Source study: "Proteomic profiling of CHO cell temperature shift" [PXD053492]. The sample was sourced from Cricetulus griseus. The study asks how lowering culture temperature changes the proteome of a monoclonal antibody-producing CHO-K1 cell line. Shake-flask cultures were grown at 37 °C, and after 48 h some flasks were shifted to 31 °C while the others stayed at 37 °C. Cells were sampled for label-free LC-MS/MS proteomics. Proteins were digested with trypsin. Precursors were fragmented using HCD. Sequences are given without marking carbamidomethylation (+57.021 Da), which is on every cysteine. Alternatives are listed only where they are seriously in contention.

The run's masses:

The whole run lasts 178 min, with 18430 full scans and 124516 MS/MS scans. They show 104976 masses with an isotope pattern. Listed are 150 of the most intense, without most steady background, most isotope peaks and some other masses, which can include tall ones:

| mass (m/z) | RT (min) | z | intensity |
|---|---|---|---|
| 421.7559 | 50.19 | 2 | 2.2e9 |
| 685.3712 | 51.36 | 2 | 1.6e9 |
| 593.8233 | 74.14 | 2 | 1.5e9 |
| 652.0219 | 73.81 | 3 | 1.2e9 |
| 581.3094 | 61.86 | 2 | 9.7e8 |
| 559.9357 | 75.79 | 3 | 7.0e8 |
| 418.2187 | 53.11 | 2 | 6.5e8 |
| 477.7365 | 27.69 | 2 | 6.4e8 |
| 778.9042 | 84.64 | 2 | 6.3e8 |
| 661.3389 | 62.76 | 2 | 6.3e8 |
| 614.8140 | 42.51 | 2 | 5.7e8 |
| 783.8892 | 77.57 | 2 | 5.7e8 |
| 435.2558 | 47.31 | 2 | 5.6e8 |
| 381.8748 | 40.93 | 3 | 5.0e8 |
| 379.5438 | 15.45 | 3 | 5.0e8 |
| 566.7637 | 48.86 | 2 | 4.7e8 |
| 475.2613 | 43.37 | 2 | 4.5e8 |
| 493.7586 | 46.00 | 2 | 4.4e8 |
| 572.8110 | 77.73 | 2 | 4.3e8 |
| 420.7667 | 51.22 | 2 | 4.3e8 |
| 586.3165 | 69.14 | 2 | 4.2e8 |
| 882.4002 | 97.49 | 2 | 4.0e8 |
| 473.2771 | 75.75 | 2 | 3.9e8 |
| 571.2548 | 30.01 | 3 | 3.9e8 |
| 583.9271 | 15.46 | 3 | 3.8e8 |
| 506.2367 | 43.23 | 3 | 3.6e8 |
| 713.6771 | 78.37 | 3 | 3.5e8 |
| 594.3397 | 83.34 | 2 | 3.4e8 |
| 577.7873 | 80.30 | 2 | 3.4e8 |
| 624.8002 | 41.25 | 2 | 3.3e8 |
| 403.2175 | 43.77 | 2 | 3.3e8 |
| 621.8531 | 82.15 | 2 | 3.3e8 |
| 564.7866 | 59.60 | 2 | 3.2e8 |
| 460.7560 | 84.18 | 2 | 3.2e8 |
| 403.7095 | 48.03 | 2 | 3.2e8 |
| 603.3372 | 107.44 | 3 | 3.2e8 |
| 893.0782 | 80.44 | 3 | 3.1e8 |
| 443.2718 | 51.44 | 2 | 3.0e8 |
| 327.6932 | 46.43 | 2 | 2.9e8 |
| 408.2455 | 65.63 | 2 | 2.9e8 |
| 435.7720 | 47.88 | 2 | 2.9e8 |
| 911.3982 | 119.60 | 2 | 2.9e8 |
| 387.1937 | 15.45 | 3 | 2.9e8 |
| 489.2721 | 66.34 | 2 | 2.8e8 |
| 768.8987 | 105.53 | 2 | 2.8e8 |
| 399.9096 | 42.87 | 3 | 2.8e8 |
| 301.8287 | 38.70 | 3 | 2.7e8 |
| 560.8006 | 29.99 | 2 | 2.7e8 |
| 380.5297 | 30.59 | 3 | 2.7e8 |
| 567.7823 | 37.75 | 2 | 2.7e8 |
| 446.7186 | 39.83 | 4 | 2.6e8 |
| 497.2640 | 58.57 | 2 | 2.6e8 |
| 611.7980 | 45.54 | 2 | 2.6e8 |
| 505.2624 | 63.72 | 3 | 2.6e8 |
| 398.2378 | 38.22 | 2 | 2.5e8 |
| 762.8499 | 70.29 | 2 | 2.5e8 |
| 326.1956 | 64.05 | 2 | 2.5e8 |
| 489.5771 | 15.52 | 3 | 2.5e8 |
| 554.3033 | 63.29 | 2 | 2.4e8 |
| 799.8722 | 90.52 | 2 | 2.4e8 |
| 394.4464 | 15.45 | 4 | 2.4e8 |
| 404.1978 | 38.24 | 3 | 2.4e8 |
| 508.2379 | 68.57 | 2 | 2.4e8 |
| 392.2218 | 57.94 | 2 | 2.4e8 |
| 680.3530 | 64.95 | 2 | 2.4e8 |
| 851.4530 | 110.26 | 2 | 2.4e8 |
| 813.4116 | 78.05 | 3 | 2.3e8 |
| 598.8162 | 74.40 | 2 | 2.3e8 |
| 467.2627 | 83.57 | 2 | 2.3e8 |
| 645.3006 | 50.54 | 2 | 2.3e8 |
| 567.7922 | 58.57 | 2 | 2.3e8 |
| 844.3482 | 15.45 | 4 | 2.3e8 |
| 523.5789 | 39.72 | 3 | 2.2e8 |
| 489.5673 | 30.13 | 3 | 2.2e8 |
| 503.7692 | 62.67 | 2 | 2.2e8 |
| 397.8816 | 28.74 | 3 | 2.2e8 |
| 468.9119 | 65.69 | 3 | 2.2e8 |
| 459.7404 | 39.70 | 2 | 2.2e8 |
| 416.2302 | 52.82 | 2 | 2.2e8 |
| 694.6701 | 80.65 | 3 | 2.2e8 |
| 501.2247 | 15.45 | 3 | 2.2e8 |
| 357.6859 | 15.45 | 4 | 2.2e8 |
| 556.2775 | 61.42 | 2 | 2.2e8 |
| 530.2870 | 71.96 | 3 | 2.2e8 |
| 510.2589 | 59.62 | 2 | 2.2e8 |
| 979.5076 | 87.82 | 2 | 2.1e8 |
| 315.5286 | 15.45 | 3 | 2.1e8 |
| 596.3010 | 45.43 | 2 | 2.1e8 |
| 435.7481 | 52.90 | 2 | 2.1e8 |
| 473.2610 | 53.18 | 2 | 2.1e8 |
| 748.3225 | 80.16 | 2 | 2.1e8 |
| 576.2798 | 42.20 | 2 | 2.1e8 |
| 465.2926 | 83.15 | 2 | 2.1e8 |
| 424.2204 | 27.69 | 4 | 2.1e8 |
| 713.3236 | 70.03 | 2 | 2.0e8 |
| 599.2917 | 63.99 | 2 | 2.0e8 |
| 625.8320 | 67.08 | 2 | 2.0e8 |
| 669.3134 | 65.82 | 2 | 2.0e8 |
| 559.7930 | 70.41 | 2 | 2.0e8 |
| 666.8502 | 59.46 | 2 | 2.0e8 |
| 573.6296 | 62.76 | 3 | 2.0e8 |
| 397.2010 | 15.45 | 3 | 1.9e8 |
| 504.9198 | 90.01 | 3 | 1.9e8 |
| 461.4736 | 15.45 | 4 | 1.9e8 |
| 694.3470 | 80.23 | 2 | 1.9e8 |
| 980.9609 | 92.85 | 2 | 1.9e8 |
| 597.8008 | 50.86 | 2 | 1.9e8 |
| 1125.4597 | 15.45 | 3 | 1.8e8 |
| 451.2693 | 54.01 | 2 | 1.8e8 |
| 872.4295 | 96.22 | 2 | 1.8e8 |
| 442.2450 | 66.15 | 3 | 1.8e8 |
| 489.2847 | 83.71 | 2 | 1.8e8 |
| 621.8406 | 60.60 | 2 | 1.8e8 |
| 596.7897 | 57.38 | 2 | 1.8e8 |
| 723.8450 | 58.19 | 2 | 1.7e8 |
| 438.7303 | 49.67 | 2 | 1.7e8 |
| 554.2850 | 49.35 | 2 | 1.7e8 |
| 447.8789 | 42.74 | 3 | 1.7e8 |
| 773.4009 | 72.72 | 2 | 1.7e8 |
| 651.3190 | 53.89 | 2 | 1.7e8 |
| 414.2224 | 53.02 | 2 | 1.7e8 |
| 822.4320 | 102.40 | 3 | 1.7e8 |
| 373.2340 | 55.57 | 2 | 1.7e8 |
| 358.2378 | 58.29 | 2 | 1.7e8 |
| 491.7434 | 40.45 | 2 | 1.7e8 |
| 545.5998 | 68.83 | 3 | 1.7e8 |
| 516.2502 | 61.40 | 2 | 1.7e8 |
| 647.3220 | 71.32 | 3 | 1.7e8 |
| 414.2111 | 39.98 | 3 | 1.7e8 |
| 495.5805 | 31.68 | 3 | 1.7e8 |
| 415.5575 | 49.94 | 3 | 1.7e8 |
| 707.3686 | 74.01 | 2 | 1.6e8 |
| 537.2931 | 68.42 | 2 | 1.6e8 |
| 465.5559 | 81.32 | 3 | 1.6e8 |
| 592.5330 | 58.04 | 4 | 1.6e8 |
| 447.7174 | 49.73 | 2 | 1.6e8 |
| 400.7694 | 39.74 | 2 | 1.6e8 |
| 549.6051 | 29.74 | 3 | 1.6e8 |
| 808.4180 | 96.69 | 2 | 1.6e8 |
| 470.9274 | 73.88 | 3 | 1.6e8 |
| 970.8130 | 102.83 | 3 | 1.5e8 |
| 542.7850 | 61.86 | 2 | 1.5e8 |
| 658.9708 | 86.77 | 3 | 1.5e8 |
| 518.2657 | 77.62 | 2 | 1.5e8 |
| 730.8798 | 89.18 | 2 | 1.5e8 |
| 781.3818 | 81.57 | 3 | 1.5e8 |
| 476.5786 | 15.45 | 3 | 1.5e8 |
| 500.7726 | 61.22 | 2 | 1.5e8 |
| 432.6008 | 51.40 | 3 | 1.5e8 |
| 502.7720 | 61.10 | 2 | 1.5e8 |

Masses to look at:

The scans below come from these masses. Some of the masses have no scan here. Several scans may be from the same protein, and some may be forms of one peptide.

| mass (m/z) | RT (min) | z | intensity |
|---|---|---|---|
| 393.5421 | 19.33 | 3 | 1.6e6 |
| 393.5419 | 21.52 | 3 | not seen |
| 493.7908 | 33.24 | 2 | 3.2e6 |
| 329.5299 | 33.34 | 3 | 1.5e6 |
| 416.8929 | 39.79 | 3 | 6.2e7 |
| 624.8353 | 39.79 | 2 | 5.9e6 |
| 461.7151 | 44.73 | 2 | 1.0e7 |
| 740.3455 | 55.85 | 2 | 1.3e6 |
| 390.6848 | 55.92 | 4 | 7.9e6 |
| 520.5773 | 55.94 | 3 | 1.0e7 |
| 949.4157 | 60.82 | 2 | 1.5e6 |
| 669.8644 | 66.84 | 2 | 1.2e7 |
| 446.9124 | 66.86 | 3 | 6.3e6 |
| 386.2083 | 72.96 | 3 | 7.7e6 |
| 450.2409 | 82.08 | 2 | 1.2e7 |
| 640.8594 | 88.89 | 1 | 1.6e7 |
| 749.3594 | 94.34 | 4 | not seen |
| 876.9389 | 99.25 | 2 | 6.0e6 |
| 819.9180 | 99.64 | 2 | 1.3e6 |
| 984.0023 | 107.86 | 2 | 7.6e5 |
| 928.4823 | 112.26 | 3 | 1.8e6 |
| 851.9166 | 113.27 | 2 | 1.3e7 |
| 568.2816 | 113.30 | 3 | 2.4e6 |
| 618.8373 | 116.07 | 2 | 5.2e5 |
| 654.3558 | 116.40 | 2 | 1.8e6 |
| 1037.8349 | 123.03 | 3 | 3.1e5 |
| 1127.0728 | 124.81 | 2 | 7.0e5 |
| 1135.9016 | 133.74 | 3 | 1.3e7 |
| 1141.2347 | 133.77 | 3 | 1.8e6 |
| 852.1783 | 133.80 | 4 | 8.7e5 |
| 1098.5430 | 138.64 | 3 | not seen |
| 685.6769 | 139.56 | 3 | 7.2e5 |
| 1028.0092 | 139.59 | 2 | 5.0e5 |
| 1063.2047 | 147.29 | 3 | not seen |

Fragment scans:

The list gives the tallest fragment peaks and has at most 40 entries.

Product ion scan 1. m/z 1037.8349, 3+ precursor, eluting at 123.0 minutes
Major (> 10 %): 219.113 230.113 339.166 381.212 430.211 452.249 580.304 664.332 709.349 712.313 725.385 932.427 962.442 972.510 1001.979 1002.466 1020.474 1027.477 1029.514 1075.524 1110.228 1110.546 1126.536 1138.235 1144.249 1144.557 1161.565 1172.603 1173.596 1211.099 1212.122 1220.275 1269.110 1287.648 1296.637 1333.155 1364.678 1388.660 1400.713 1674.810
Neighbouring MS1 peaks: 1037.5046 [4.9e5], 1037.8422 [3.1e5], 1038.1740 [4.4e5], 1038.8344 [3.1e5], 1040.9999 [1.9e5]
Assignments: 219.113 = b2 | 381.212 = y3 | 430.211 = b4-H2O | 712.313 = y6 | 962.442 = b9 | 1001.979 = y18++ | 1075.524 = y9 | 1161.565 = y21++ | 1172.603 = y10 | 1173.596 = y10 isotope | 1211.099 = y22++ | 1400.713 = y12
Potential peptides:
1. AFTQQDVATFSELTGDIN[+0.9840]PLHISEDYAK | 75%

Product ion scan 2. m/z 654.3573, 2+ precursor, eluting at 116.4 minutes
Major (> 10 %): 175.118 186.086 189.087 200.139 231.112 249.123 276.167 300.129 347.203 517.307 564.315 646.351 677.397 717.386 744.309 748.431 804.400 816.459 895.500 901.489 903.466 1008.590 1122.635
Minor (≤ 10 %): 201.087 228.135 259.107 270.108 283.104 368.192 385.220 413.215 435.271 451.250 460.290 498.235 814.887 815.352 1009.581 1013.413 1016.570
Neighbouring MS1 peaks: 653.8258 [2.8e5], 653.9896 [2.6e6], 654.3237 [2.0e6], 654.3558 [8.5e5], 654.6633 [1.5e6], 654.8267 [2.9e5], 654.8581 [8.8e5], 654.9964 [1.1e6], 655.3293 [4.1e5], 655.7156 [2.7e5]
Assignments: 175.118 = y1 | 186.086 = b2 | 200.139 = internal NL-CO | 228.135 = internal NL | 283.104 = b3-NH3 | 300.129 = b3 | 385.220 = a4 | 413.215 = b4 | 435.271 = y3 | 564.315 = y4 | 677.397 = y5 | 748.431 = y6 | 895.500 = y7 | 1008.590 = y8 | 1122.635 = y9
Potential peptides:
1. ANNLFALELFR | 99%

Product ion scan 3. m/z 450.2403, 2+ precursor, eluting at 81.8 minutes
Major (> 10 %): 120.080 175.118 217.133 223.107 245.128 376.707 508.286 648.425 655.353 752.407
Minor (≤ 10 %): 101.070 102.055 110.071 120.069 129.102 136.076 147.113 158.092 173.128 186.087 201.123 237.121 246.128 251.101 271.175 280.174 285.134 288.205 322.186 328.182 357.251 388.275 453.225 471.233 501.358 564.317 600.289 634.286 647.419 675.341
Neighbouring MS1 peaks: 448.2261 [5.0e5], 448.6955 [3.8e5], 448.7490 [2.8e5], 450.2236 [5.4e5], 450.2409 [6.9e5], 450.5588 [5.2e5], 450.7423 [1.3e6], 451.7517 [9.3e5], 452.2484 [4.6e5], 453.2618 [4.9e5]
Assignments: 120.080 = Imm-F | 136.076 = Imm-Y | 158.092 = y1-NH3 | 175.118 = y1 | 217.133 = a2 | 245.128 = b2 | 271.175 = y2-NH3 | 288.205 = y2 | 328.182 = y5++ | 376.707 = y6++ | 508.286 = y4 | 655.353 = y5 | 752.407 = y6
Potential peptides:
1. FPFGYIR | 99%

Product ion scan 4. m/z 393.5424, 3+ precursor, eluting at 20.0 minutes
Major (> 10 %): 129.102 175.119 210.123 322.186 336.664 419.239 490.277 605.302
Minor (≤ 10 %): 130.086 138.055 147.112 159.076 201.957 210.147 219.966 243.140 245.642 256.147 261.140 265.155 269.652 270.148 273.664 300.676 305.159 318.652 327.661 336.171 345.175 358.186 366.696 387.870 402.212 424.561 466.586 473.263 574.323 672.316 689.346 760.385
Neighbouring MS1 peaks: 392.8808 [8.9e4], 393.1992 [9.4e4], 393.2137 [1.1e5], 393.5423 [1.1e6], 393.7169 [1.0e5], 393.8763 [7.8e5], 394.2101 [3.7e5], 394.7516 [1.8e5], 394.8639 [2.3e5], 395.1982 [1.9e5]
Assignments: 129.102 = b2++ | 175.119 = y1 | 210.123 = y3++ | 245.642 = y4++ | 305.159 = y2-NH3 | 322.186 = y2 | 336.171 = b6-H2O++ | 336.664 = b6-NH3++ | 345.175 = b6++ | 387.870 = p-NH3+++ | 402.212 = y3-NH3 | 419.239 = y3 | 490.277 = y4 | 574.323 = b5 | 605.302 = y5 | 672.316 = b6-NH3 | 689.346 = b6 | 760.385 = b7
Potential peptides:
1. KKDTTDAPFR | 99%

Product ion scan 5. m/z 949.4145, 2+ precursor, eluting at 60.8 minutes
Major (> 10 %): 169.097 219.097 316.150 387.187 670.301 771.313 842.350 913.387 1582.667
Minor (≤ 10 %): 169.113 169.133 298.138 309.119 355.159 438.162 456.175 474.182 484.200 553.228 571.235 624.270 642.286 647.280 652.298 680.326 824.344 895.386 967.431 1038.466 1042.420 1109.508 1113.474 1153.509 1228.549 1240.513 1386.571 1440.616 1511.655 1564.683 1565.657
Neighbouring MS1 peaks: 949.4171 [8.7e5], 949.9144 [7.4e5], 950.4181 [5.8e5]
Assignments: 169.097 = internal AP | 219.097 = y2 | 298.138 = y3-H2O | 316.150 = y3 | 355.159 = internal PEQ | 387.187 = y4 | 456.175 = b5-H2O | 474.182 = b5 | 484.200 = internal PEQE | 553.228 = b6-H2O | 571.235 = b6 | 652.298 = b7-H2O | 670.301 = b7 | 680.326 = internal PVPEQE | 1113.474 = y11-H2O | 1153.509 = b11 | 1228.549 = y12 | 1240.513 = b12 | 1440.616 = b14 | 1511.655 = b15 | 1564.683 = b16-H2O | 1565.657 = b16-NH3 | 1582.667 = b16
Potential peptides:
1. EAGSEPVPEQESAEAAPAE | 99%

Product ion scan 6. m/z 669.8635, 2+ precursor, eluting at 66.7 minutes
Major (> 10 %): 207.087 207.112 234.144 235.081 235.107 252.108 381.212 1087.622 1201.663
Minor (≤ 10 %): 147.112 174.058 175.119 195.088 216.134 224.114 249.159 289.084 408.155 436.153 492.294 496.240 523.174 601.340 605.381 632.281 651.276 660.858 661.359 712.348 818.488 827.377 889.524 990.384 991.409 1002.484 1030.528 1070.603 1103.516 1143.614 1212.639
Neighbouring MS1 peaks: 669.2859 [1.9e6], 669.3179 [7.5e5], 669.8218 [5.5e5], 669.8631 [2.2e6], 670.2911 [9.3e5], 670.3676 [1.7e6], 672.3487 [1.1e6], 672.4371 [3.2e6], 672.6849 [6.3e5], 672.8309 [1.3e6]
Assignments: 175.119 = y1 | 224.114 = a2 | 235.081 = b2-NH3 | 252.108 = b2 | 492.294 = y4 | 601.340 = y11++ | 605.381 = y5 | 660.858 = p-H2O++ | 661.359 = p-NH3++ | 818.488 = y7 | 889.524 = y8 | 1070.603 = y10-NH3 | 1087.622 = y10 | 1201.663 = y11
Potential peptides:
1. HNPTANVLFLGR | 99%

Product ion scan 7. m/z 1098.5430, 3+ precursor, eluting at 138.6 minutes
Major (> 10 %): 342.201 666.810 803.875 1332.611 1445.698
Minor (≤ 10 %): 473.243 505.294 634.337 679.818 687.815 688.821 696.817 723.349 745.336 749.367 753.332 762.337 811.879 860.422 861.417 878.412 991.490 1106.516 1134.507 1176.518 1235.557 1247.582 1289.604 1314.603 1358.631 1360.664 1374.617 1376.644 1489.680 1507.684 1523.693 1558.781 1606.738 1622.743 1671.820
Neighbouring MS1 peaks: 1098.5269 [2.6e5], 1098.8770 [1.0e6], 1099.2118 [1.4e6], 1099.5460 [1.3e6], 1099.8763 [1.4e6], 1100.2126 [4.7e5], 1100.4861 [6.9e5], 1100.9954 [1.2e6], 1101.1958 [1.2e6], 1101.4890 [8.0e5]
Assignments: 342.201 = b3 | 473.243 = b4 | 505.294 = y5 | 634.337 = y6 | 666.810 = y12++ | 723.349 = y13++ | 749.367 = y7 | 861.417 = b7 | 878.412 = y8 | 991.490 = y9 | 1106.516 = y10 | 1176.518 = b10 | 1235.557 = y11 | 1289.604 = b11 | 1314.603 = y12-H2O | 1332.611 = y12 | 1358.631 = b12-H2O | 1376.644 = b12 | 1445.698 = y13 | 1558.781 = y14 | 1622.743 = b14 | 1671.820 = b15-CH4SO
Potential peptides:
1. VLEMPYQGEELSM[+15.9949]VILLPEDIEDESTGLK | 90%

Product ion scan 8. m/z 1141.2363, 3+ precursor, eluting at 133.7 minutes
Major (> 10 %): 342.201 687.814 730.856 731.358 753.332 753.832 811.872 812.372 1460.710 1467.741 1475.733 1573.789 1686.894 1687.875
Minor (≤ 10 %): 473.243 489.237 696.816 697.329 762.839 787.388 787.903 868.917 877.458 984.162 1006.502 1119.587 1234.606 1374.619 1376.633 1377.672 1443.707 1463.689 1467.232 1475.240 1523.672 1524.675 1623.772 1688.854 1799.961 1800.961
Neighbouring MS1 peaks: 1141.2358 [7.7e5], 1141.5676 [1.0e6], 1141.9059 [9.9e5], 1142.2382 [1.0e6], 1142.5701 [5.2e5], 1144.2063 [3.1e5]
Relative to scan 7, the neutral mass is about 128.08 Da heavier. The peaks in common include that scan's b3. Shifted by that mass: that scan's y7 to 877.458 (y8 here), y8 to 1006.502 (y9 here), y9 to 1119.587 (y10 here), y10 to 1234.606 (y11 here), y12 to 1460.710 (y13 here).
Assignments: 342.201 = b3 | 489.237 = b4 | 730.856 = y13++ | 731.358 = y13++ isotope | 877.458 = y8 | 1006.502 = y9 | 1119.587 = y10 | 1234.606 = y11 | 1374.619 = b12-H2O | 1460.710 = y13 | 1467.232 = y26++ | 1467.741 = y26++ isotope | 1523.672 = b13 | 1524.675 = b13 isotope | 1573.789 = y14 | 1799.961 = y16 | 1800.961 = y16 isotope
Potential peptides:
1. VLEM[+15.9949]PYQGEELSMVILLPEDIEDESTGLKK | 75%
2. VLEMPYQGEELSM[+15.9949]VILLPEDIEDESTGLKK | 15%

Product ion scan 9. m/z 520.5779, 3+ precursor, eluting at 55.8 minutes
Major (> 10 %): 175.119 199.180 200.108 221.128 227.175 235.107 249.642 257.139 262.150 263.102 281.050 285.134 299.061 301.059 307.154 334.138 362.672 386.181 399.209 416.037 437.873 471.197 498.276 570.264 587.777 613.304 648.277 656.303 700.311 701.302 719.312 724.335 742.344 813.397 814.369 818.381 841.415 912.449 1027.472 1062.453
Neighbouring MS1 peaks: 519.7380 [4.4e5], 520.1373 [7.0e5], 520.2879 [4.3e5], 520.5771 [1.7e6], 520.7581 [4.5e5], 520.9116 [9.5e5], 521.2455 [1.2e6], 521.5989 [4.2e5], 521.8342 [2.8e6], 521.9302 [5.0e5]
Assignments: 175.119 = y1 | 200.108 = y3++ | 221.128 = a2 | 235.107 = internal FD-CO | 249.642 = y4++ | 257.139 = internal FH-CO | 262.150 = y2 | 263.102 = internal FD | 285.134 = internal FH | 307.154 = y5++ | 334.138 = internal FDA | 362.672 = y6-H2O++ | 386.181 = b3 | 399.209 = y3 | 437.873 = y11+++ | 471.197 = internal HFDA | 498.276 = y4 | 587.777 = y10++ | 613.304 = y5 | 648.277 = b5 | 656.303 = y11++ | 701.302 = b6-H2O | 719.312 = b6 | 724.335 = y6-H2O | 742.344 = y6 | 818.381 = b7 | 841.415 = y7 | 912.449 = y8 | 1027.472 = y9 | 1062.453 = b9
Potential peptides:
1. TFHFDAVEDVHSR | 99%

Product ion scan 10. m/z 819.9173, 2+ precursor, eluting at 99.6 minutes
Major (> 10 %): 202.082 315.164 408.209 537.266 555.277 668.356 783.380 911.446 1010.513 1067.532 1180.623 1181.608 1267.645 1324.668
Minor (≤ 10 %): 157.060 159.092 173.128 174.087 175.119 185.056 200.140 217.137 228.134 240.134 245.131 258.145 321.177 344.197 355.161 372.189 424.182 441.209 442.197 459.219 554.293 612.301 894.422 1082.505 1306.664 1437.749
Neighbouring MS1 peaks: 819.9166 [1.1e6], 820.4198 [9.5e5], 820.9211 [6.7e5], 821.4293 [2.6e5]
Assignments: 174.087 = a2 | 185.056 = b2-NH3 | 200.140 = internal NL-CO | 202.082 = b2 | 228.134 = internal NL | 240.134 = internal LGS-H2O | 258.145 = internal LGS | 315.164 = b3 | 321.177 = y3 | 355.161 = b4-NH3 | 372.189 = b4 | 408.209 = y4 | 441.209 = b5-H2O | 442.197 = b5-NH3 | 459.219 = b5 | 537.266 = y5-H2O | 554.293 = b6-H2O | 555.277 = y5 | 612.301 = b7-NH3 | 668.356 = y6 | 783.380 = y7 | 894.422 = y8-NH3 | 911.446 = y8 | 1010.513 = y9 | 1067.532 = y10 | 1180.623 = y11 | 1267.645 = y12 | 1306.664 = y13-H2O | 1324.668 = y13 | 1437.749 = y14
Potential peptides:
1. SNLGSLGVQDLFSSSK | 99%

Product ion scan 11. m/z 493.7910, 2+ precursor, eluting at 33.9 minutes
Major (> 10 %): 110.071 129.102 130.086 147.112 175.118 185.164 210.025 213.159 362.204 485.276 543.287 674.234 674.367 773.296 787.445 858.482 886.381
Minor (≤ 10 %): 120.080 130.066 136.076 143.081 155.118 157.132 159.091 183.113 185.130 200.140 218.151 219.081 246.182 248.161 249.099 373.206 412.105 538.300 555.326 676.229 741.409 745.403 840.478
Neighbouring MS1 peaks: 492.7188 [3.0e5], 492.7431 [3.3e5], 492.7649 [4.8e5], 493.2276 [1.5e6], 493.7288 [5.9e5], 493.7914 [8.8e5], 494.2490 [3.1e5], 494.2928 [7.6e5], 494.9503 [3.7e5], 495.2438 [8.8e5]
Assignments: 129.102 = y1-H2O | 130.086 = y1-NH3 | 147.112 = y1 | 159.091 = Imm-W | 183.113 = b2-NH3 | 200.140 = b2 | 246.182 = y2 | 362.204 = b6-H2O++ | 485.276 = p-NH3++ | 538.300 = b5-NH3 | 543.287 = y4-NH3 | 555.326 = b5 | 674.367 = y5 | 741.409 = b6 | 787.445 = y6 | 840.478 = b7 | 858.482 = y7
Potential peptides:
1. KAINQWVK | 99%

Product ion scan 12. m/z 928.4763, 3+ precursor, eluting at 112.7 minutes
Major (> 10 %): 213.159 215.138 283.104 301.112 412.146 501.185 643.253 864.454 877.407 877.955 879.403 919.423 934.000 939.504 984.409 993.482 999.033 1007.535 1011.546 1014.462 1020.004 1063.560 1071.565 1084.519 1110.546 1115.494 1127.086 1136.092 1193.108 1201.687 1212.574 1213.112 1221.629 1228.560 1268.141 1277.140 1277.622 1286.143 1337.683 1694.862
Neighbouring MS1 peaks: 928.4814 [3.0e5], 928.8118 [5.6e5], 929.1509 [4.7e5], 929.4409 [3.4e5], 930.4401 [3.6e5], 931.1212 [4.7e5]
Assignments: no ion series assigned
Potential peptides: not identified

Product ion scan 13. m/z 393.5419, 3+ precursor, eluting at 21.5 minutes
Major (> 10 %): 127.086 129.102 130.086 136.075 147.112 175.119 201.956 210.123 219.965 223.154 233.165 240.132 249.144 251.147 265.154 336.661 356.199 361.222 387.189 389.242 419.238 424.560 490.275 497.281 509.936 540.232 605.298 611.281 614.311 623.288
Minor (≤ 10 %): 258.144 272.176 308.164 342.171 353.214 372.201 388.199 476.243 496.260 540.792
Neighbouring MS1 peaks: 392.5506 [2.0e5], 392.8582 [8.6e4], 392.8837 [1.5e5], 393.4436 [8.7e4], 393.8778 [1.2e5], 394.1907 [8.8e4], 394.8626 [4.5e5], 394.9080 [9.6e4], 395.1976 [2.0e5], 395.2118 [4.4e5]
The same precursor as scan 4, but 2 min later. The peaks in common include that scan's b2++, y1, y3, y3++, y4 and y5.
Assignments: 129.102 = b2++ | 175.119 = y1 | 210.123 = y3++ | 336.661 = b6-NH3++ | 419.238 = y3 | 490.275 = y4 | 605.298 = y5
Potential peptides:
1. KKDTTDAPFR | 99%

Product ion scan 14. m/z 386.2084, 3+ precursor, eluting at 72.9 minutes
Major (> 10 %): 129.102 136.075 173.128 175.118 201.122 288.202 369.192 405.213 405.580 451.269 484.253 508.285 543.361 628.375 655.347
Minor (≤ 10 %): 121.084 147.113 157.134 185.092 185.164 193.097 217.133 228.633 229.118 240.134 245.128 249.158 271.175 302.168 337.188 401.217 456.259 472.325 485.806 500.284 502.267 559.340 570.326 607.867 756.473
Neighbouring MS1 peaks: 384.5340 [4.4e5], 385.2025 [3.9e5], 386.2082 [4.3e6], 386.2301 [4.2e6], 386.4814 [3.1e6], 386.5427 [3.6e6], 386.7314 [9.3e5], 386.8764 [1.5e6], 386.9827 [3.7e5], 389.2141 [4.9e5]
Relative to scan 3, this peptide measures about 257.14 Da heavier. The peaks in common include that scan's y1, y2, y4 and y5. Moved by the same mass: that scan's b2 to 502.267 (b4 here).
Assignments: 136.075 = Imm-Y | 175.118 = y1 | 217.133 = internal FP-CO | 240.134 = b2-H2O | 245.128 = internal FP | 271.175 = y2-NH3 | 288.202 = y2 | 405.213 = b3 | 451.269 = y3 | 484.253 = b4-H2O | 502.267 = b4 | 508.285 = y4 | 655.347 = y5
Potential peptides:
1. EKFPFGYIR | 99%

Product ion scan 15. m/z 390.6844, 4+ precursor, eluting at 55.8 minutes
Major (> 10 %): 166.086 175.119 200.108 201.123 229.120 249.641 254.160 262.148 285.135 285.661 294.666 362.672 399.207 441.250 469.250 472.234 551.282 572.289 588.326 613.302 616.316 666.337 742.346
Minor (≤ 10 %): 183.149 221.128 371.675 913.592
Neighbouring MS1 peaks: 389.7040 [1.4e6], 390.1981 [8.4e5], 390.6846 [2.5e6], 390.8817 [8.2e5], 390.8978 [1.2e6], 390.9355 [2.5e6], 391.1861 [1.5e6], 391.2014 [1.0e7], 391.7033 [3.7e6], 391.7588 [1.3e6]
Same neutral mass as scan 9, in a different charge state and at about the same time. Recurring here: scan 9's y1, y2, y3, y3++, y4++, y5 and y6.
Assignments: 175.119 = y1 | 200.108 = y3++ | 221.128 = a2 | 249.641 = y4++ | 262.148 = y2 | 362.672 = y6-H2O++ | 371.675 = y6++ | 399.207 = y3 | 613.302 = y5 | 742.346 = y6
Potential peptides:
1. TFHFDAVEDVHSR | 99%

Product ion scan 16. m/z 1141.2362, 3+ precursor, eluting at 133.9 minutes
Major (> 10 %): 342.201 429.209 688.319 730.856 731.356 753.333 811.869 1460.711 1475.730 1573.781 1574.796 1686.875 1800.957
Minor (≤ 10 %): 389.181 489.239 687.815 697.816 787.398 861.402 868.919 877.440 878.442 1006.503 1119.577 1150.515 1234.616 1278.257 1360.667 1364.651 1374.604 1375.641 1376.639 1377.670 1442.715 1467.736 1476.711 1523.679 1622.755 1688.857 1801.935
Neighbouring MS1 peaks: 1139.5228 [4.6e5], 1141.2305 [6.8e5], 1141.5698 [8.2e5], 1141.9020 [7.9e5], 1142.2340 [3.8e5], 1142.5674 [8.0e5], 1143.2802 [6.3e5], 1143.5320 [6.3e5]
Relative to scan 7, this peptide measures about 128.08 Da heavier. Shared peaks include that scan's b3 and b14. Shifted by that mass, divided by the ion's charge: that scan's y8 to 1006.503 (y9 here), y9 to 1119.577 (y10 here), y10 to 1234.616 (y11 here), y12 to 1460.711 (y13 here), y12++ to 730.856 (y13++ here).
Assignments: 342.201 = b3 | 389.181 = internal PYQ | 489.239 = b4 | 730.856 = y13++ | 731.356 = y13++ isotope | 787.398 = y14++ | 1006.503 = y9 | 1119.577 = y10 | 1234.616 = y11 | 1374.604 = b12-H2O | 1442.715 = y13-H2O | 1460.711 = y13 | 1523.679 = b13 | 1573.781 = y14 | 1574.796 = y14 isotope | 1622.755 = b14 | 1686.875 = y15
Potential peptides:
1. VLEM[+15.9949]PYQGEELSMVILLPEDIEDESTGLKK | 50%
2. VLEMPYQGEELSM[+15.9949]VILLPEDIEDESTGLKK | 35%

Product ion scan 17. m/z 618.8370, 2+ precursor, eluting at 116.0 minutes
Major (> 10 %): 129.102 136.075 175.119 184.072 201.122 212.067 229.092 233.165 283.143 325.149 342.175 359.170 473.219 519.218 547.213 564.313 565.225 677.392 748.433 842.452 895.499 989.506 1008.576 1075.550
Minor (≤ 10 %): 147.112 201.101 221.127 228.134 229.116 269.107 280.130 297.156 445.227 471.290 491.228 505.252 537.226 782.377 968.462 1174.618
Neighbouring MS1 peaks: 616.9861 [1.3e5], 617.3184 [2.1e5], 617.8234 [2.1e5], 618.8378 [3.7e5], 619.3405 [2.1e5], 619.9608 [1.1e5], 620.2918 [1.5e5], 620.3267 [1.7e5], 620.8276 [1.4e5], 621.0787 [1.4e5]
Relative to scan 2, the neutral mass is about 71.04 Da lighter. Recurring here: that scan's y1, y4, y5, y6, y7 and y8. Moved by the same mass: scan 2's b3 to 229.092 (b2 here), b4 to 342.175 (b3 here).
Assignments: 175.119 = y1 | 201.101 = a2 | 212.067 = b2-NH3 | 228.134 = internal NL | 229.092 = b2 | 325.149 = b3-NH3 | 342.175 = b3 | 564.313 = y4 | 677.392 = y5 | 748.433 = y6 | 895.499 = y7 | 1008.576 = y8
Potential peptides:
1. NNLFALELFR | 99%

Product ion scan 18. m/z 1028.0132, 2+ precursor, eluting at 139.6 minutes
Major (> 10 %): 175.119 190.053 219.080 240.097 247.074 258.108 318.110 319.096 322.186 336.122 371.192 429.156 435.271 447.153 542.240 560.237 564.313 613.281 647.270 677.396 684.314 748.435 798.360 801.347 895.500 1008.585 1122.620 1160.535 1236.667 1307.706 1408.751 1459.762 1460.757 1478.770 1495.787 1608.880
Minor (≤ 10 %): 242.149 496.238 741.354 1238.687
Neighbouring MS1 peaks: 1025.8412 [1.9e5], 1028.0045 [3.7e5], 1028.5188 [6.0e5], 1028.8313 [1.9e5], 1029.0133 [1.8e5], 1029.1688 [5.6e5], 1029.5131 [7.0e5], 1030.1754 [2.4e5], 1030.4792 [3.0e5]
Relative to scan 2, the neutral mass is about 747.31 Da heavier. Recurring here: that scan's y1, y3, y4, y5, y6, y7, y8 and y9.
Assignments: 175.119 = y1 | 190.053 = b1 | 240.097 = internal EQ-H2O | 242.149 = internal QL | 258.108 = internal EQ | 319.096 = b2 | 322.186 = y2 | 371.192 = internal EQL | 435.271 = y3 | 447.153 = b3 | 496.238 = b4-CH4SO | 560.237 = b4 | 564.313 = y4 | 647.270 = b5 | 677.396 = y5 | 684.314 = b6-CH4SO | 748.435 = y6 | 801.347 = b7-H2O | 895.500 = y7 | 1008.585 = y8 | 1122.620 = y9 | 1236.667 = y10 | 1307.706 = y11 | 1408.751 = y12 | 1478.770 = y13-NH3 | 1495.787 = y13 | 1608.880 = y14
Potential peptides:
1. [+42.0106]-M[+15.9949]EQLSTANNLFALELFR | 99%

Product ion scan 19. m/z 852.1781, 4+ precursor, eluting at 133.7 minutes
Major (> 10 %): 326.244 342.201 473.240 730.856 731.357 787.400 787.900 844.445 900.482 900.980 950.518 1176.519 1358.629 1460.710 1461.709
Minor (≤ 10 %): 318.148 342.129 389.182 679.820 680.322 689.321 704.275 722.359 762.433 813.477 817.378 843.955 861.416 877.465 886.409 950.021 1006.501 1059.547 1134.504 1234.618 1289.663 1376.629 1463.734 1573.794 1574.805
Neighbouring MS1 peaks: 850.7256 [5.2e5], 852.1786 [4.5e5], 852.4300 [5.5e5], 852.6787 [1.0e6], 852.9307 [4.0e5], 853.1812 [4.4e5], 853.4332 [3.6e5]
Against scan 7, the neutral mass is about 112.08 Da heavier. Shared peaks include scan 7's b3, b4, b7, b10 and b12.
Assignments: 318.148 = internal SMV | 326.244 = internal VIL | 342.129 = internal PED | 342.201 = b3 | 389.182 = internal PYQ | 473.240 = b4 | 730.856 = y13++ | 731.357 = y13++ isotope | 762.433 = y7 | 787.400 = y14++ | 787.900 = y14++ isotope | 861.416 = b7 | 877.465 = y8 | 900.482 = y16++ | 900.980 = y16++ isotope | 950.021 = y17++ | 950.518 = y17++ isotope | 1006.501 = y9 | 1176.519 = b10 | 1234.618 = y11 | 1358.629 = b12-H2O | 1376.629 = b12 | 1460.710 = y13 | 1461.709 = y13 isotope | 1573.794 = y14 | 1574.805 = y14 isotope
Potential peptides:
1. VLEMPYQGEELSMVILLPEDIEDESTGLKK | 90%

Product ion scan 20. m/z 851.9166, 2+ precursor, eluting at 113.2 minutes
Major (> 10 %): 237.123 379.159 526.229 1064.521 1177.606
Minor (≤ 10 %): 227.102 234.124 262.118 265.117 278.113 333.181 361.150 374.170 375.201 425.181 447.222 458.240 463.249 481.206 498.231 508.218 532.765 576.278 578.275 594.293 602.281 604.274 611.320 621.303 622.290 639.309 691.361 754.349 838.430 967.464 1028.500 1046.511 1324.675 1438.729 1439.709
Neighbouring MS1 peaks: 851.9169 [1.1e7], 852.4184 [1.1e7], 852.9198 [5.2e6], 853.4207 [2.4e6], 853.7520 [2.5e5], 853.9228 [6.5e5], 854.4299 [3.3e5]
Assignments: 227.102 = internal PE | 234.124 = internal NF-CO | 237.123 = a2 | 262.118 = internal NF | 265.117 = b2 | 278.113 = internal YN | 361.150 = b3-H2O | 374.170 = internal PEF | 375.201 = internal NFL | 379.159 = b3 | 425.181 = internal YNF | 463.249 = y4 | 498.231 = a4 | 508.218 = b4-H2O | 526.229 = b4 | 532.765 = y9++ | 578.275 = y5 | 602.281 = internal PEFLD | 611.320 = a5 | 621.303 = b5-H2O | 622.290 = b5-NH3 | 639.309 = b5 | 691.361 = y6 | 838.430 = y7 | 967.464 = y8 | 1046.511 = y9-H2O | 1064.521 = y9 | 1177.606 = y10 | 1324.675 = y11
Potential peptides:
1. TYNFLPEFLDSTQK | 99%

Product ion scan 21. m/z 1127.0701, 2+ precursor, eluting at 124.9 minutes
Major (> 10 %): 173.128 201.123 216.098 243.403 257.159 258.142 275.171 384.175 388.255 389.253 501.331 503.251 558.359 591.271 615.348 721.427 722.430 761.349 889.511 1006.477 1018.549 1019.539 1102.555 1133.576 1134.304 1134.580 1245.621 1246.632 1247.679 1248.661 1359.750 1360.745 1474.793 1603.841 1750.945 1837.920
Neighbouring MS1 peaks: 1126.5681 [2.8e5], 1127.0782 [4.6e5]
Assignments: 173.128 = a2 | 201.123 = b2 | 216.098 = internal SQ | 257.159 = y2-H2O | 258.142 = y2-NH3 | 275.171 = y2 | 388.255 = y3 | 501.331 = y4 | 503.251 = b5 | 558.359 = y5 | 615.348 = internal PAYGLI | 721.427 = y6 | 761.349 = b7-H2O | 889.511 = y8 | 1018.549 = y9 | 1102.555 = b10-H2O | 1133.576 = y10 | 1134.580 = y10 isotope | 1359.750 = y12 | 1474.793 = y13 | 1603.841 = y14 | 1837.920 = y16
Potential peptides:
1. SLSQSFEN[+0.9840]LLDEPAYGLIQK | 80%
2. SLSQSFENLLDEPAYGLIQK with an M+1 precursor | 10%

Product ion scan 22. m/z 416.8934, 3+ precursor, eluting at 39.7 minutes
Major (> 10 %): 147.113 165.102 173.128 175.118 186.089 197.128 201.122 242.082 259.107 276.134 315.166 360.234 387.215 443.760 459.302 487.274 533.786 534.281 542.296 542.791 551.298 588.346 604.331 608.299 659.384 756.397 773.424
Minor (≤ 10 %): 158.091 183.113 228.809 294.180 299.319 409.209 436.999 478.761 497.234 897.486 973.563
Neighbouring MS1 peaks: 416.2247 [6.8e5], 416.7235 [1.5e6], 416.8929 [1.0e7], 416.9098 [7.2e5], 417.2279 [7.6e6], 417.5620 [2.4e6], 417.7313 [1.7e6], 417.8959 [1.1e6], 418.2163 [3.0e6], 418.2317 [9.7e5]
Assignments: 158.091 = y1-NH3 | 173.128 = internal SL-CO | 175.118 = y1 | 183.113 = internal SL-H2O | 186.089 = internal NA | 201.122 = internal SL | 259.107 = b2-NH3 | 276.134 = b2 | 315.166 = internal SLN | 360.234 = y3 | 387.215 = y7++ | 443.760 = y8++ | 459.302 = y4 | 478.761 = y9-NH3++ | 487.274 = y9++ | 542.296 = y10-H2O++ | 542.791 = y10-NH3++ | 551.298 = y10++ | 588.346 = y5 | 659.384 = y6 | 756.397 = y7-NH3 | 773.424 = y7
Potential peptides:
1. FQSLNAEVGKR | 99%

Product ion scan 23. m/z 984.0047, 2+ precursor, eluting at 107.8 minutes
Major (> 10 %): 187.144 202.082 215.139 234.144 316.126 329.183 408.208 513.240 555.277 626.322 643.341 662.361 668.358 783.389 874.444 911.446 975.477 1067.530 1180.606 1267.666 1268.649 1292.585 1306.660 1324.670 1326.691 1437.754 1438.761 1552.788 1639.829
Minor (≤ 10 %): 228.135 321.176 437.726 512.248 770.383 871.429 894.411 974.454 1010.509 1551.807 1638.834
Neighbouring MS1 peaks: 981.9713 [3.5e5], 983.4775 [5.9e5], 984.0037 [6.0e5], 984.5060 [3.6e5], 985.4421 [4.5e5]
Compared with scan 10, this peptide measures about 328.17 Da heavier. Shared peaks include that scan's y7, y8, y9, y10, y11, y12, y13 and y14. Moved by the same mass: that scan's b3 to 643.341 (b6 here).
Assignments: 187.144 = a2 | 202.082 = internal NS | 215.139 = b2 | 228.135 = internal LN | 234.144 = y2 | 316.126 = internal NSN | 321.176 = y3 | 329.183 = b3 | 408.208 = y4 | 512.248 = b5-H2O | 555.277 = y5 | 626.322 = b6-NH3 | 643.341 = b6 | 668.358 = y6 | 783.389 = y7 | 894.411 = y8-NH3 | 911.446 = y8 | 1010.509 = y9 | 1067.530 = y10 | 1180.606 = y11 | 1267.666 = y12 | 1306.660 = y13-H2O | 1324.670 = y13 | 1437.754 = y14 | 1438.761 = y14 isotope | 1551.807 = y15 | 1638.834 = y16 | 1639.829 = y16 isotope
Potential peptides:
1. TLNSNLGSLGVQDLFSSSK | 99%

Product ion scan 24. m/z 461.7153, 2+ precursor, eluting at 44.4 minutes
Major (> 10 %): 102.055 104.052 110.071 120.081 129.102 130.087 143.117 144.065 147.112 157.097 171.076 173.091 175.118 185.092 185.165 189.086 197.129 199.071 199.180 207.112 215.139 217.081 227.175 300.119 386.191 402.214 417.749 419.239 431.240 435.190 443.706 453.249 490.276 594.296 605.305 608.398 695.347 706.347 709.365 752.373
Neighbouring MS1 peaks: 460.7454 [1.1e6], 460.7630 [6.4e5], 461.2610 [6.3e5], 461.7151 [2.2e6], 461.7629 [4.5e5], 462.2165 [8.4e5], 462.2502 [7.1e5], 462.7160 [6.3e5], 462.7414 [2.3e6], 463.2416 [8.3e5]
Relative to scan 13, this peptide measures about 256.19 Da lighter. Recurring here: scan 13's y1, y3, y4 and y5.
Assignments: 120.081 = Imm-F | 175.118 = y1 | 189.086 = a2 | 199.071 = b2-H2O | 217.081 = b2 | 300.119 = b3-H2O | 402.214 = y3-NH3 | 419.239 = y3 | 490.276 = y4 | 605.305 = y5 | 706.347 = y6
Potential peptides:
1. DTTDAPFR | 99%

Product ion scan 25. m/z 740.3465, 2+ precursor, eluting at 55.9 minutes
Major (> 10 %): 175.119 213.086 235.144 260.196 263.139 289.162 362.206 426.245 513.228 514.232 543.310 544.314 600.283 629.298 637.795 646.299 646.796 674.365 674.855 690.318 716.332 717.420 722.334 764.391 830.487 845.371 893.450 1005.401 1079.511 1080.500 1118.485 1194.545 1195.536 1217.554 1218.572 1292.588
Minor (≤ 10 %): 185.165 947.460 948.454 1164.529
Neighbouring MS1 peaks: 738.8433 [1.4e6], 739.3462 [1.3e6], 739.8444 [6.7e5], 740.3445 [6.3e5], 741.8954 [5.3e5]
Assignments: 175.119 = y1 | 235.144 = a2 | 263.139 = b2 | 289.162 = y2 | 362.206 = b3 | 514.232 = y4-H2O | 629.298 = y5 | 716.332 = y6 | 845.371 = y7 | 948.454 = b8 | 1005.401 = y8 | 1118.485 = y9 | 1217.554 = y10
Potential peptides:
1. YVVLCESPQDNR | 99%

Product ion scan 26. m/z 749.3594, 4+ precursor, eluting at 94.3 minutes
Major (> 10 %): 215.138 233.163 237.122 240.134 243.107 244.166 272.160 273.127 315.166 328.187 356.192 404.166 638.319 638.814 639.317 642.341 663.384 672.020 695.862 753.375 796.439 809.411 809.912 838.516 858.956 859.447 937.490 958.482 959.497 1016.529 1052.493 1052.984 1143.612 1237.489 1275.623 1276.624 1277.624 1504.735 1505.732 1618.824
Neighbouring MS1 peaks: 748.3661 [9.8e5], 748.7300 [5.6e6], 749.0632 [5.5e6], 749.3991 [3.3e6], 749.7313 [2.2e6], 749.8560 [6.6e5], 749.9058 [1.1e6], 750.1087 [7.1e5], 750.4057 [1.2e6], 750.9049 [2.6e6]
Assignments: 237.122 = a2 | 958.482 = y8 | 1052.493 = y18++
Potential peptides:
1. TYQGLQSLDEVCVYHSGVPIFHEGMK | 60%

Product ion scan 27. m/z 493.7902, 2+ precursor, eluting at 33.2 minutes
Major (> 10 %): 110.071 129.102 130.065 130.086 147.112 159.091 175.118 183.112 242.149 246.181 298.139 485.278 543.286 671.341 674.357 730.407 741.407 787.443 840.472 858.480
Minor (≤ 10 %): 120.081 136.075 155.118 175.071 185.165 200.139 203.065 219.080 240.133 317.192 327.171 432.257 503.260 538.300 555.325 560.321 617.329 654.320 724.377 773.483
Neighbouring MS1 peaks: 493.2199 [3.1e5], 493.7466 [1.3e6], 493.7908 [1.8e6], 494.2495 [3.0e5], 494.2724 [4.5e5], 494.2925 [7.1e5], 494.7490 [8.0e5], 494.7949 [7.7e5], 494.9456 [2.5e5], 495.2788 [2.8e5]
Same precursor as scan 11. Recurring here: scan 11's b5, b6, b7, y1, y2, y5, y6 and y7.
Assignments: 129.102 = y1-H2O | 130.086 = y1-NH3 | 147.112 = y1 | 159.091 = Imm-W | 183.112 = b2-NH3 | 200.139 = b2 | 246.181 = y2 | 432.257 = y3 | 485.278 = p-NH3++ | 538.300 = b5-NH3 | 543.286 = y4-NH3 | 555.325 = b5 | 560.321 = y4 | 674.357 = y5 | 724.377 = b6-NH3 | 741.407 = b6 | 787.443 = y6 | 840.472 = b7 | 858.480 = y7
Potential peptides:
1. KAINQWVK | 99%

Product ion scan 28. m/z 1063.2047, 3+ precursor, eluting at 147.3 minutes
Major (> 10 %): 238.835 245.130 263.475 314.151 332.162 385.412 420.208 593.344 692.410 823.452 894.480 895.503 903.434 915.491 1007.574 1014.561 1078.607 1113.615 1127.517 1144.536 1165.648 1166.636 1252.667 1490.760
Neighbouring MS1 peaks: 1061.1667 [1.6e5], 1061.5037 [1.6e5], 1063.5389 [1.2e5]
Assignments: 245.130 = internal PF | 314.151 = internal SPF-H2O | 332.162 = internal SPF | 593.344 = y5 | 692.410 = y6 | 823.452 = y7 | 894.480 = y8 | 1007.574 = y9 | 1078.607 = y10 | 1127.517 = b11-NH3 | 1144.536 = b11 | 1165.648 = y11 | 1252.667 = y12
Potential peptides:
1. SLNENNSTGNIFISPFSISSALAMVFLGTR | 90%

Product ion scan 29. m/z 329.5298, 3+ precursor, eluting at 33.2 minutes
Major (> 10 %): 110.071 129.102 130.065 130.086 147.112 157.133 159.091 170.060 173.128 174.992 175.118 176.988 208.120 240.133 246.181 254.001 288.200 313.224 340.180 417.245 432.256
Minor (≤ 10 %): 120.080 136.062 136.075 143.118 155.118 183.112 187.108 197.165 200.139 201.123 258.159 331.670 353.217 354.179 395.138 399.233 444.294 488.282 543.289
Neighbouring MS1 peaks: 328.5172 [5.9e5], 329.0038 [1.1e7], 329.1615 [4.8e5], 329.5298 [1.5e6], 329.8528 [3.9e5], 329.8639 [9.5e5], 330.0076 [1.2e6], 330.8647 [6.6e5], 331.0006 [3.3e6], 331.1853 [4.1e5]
Same neutral mass as scan 11, in a different charge state. The peaks in common include scan 11's b2, y1 and y2.
Assignments: 129.102 = y1-H2O | 130.086 = y1-NH3 | 147.112 = y1 | 159.091 = Imm-W | 183.112 = b2-NH3 | 200.139 = b2 | 208.120 = y3-NH3++ | 246.181 = y2 | 313.224 = b3 | 432.256 = y3 | 543.289 = y4-NH3
Potential peptides:
1. KAINQWVK | 95%

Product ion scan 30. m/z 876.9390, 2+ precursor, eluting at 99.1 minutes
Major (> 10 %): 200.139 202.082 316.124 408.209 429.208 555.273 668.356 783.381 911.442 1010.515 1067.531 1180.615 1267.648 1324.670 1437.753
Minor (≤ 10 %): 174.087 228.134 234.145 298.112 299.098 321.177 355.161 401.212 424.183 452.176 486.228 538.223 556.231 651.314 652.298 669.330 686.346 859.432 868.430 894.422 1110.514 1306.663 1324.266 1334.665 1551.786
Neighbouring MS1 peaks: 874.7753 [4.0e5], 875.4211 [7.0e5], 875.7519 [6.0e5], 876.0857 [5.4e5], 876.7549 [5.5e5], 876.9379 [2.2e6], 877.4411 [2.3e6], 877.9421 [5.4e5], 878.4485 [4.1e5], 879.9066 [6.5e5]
Against scan 10, this peptide measures about 114.04 Da heavier. Recurring here: that scan's y7, y8, y9, y10, y11, y12, y13 and y14. Shifted by that mass: that scan's b2 to 316.124 (b3 here), b3 to 429.208 (b4 here), b4 to 486.228 (b5 here).
Assignments: 174.087 = a2 | 200.139 = internal NL-CO | 202.082 = b2 | 228.134 = internal NL | 234.145 = y2 | 298.112 = b3-H2O | 299.098 = b3-NH3 | 316.124 = b3 | 321.177 = y3 | 401.212 = a4 | 408.209 = y4 | 429.208 = b4 | 486.228 = b5 | 555.273 = y5 | 556.231 = b6-NH3 | 668.356 = y6 | 686.346 = b7 | 783.381 = y7 | 868.430 = p-NH3++ | 894.422 = y8-NH3 | 911.442 = y8 | 1010.515 = y9 | 1067.531 = y10 | 1180.615 = y11 | 1267.648 = y12 | 1306.663 = y13-H2O | 1324.670 = y13 | 1437.753 = y14 | 1551.786 = y15
Potential peptides:
1. NSNLGSLGVQDLFSSSK | 99%

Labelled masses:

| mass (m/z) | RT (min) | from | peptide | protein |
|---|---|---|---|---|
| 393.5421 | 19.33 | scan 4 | KKDTTDAPFR | Serpinb1 |
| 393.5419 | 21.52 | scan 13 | KKDTTDAPFR | Serpinb1 |
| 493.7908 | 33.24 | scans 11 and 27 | KAINQWVK | Serpinb1 |
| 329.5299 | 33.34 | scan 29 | KAINQWVK | Serpinb1 |
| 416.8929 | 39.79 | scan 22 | FQSLNAEVGKR | Serpinb1 |
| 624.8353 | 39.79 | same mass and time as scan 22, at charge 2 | FQSLNAEVGKR | Serpinb1 |
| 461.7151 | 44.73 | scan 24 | DTTDAPFR | Serpinb1 |
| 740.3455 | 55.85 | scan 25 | YVVLCESPQDNR | Tbc1d15 |
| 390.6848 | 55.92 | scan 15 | TFHFDAVEDVHSR | Serpinb1 |
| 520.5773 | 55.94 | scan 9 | TFHFDAVEDVHSR | Serpinb1 |
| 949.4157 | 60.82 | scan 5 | EAGSEPVPEQESAEAAPAE | Fip1l1 |
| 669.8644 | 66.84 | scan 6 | HNPTANVLFLGR | Serpinb1 |
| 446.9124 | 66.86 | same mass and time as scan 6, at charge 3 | HNPTANVLFLGR | Serpinb1 |
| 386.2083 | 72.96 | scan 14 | EKFPFGYIR | Serpinb1 |
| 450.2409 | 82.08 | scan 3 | FPFGYIR | Serpinb1 |
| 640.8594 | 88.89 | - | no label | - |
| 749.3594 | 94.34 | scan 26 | TYQGLQSLDEVCVYHSGVPIFHEGMK (uncertain) | Chordc1, if the peptide is right |
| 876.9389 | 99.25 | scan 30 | NSNLGSLGVQDLFSSSK | Serpinb1 |
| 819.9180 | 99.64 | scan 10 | SNLGSLGVQDLFSSSK | Serpinb1 |
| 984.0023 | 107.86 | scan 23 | TLNSNLGSLGVQDLFSSSK | Serpinb1 |
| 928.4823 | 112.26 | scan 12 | no label | - |
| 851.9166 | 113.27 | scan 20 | TYNFLPEFLDSTQK | Serpinb1 |
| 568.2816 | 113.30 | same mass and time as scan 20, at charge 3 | TYNFLPEFLDSTQK | Serpinb1 |
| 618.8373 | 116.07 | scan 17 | NNLFALELFR | Serpinb1 |
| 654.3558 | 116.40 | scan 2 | ANNLFALELFR | Serpinb1 |
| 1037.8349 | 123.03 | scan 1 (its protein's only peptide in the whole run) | AFTQQDVATFSELTGDIN[+0.9840]PLHISEDYAK (uncertain) | Htd2, if the peptide is right (rests on one peptide) |
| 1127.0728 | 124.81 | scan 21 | SLSQSFEN[+0.9840]LLDEPAYGLIQK (uncertain) | Tbc1d15 |
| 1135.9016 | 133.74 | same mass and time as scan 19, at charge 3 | VLEMPYQGEELSMVILLPEDIEDESTGLKK | Serpinb1 |
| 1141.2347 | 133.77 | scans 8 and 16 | VLEM[+15.9949]PYQGEELSMVILLPEDIEDESTGLKK (site uncertain) | Serpinb1 |
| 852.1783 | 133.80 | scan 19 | VLEMPYQGEELSMVILLPEDIEDESTGLKK | Serpinb1 |
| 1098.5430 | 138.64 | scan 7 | VLEMPYQGEELSM[+15.9949]VILLPEDIEDESTGLK | Serpinb1 |
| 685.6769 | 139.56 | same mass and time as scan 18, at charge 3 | [+42.0106]-M[+15.9949]EQLSTANNLFALELFR | Serpinb1 |
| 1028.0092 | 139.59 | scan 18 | [+42.0106]-M[+15.9949]EQLSTANNLFALELFR | Serpinb1 |
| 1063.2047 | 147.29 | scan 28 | SLNENNSTGNIFISPFSISSALAMVFLGTR | Serpinb1 |

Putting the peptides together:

- Scans 2, 3, 4, 6, 7, 8, 9, 10, 11, 13, 14, 15, 16, 17, 18, 19, 20, 22, 23, 24, 27, 28, 29 and 30: 18 peptides of Leukocyte elastase inhibitor (Serpinb1, G3GWX6). These scans cover residues 1-47, 57-80, 97-110, 130-137, 177-186, 202-210, 216-245, 283-301 and 364-375 of its 379 residues.
- Scans 21 and 25: 2 peptides of TBC1 domain family member 15 (Tbc1d15, A0A8C2MJC3). These scans cover residues 180-191 and 201-220 of its 673 residues.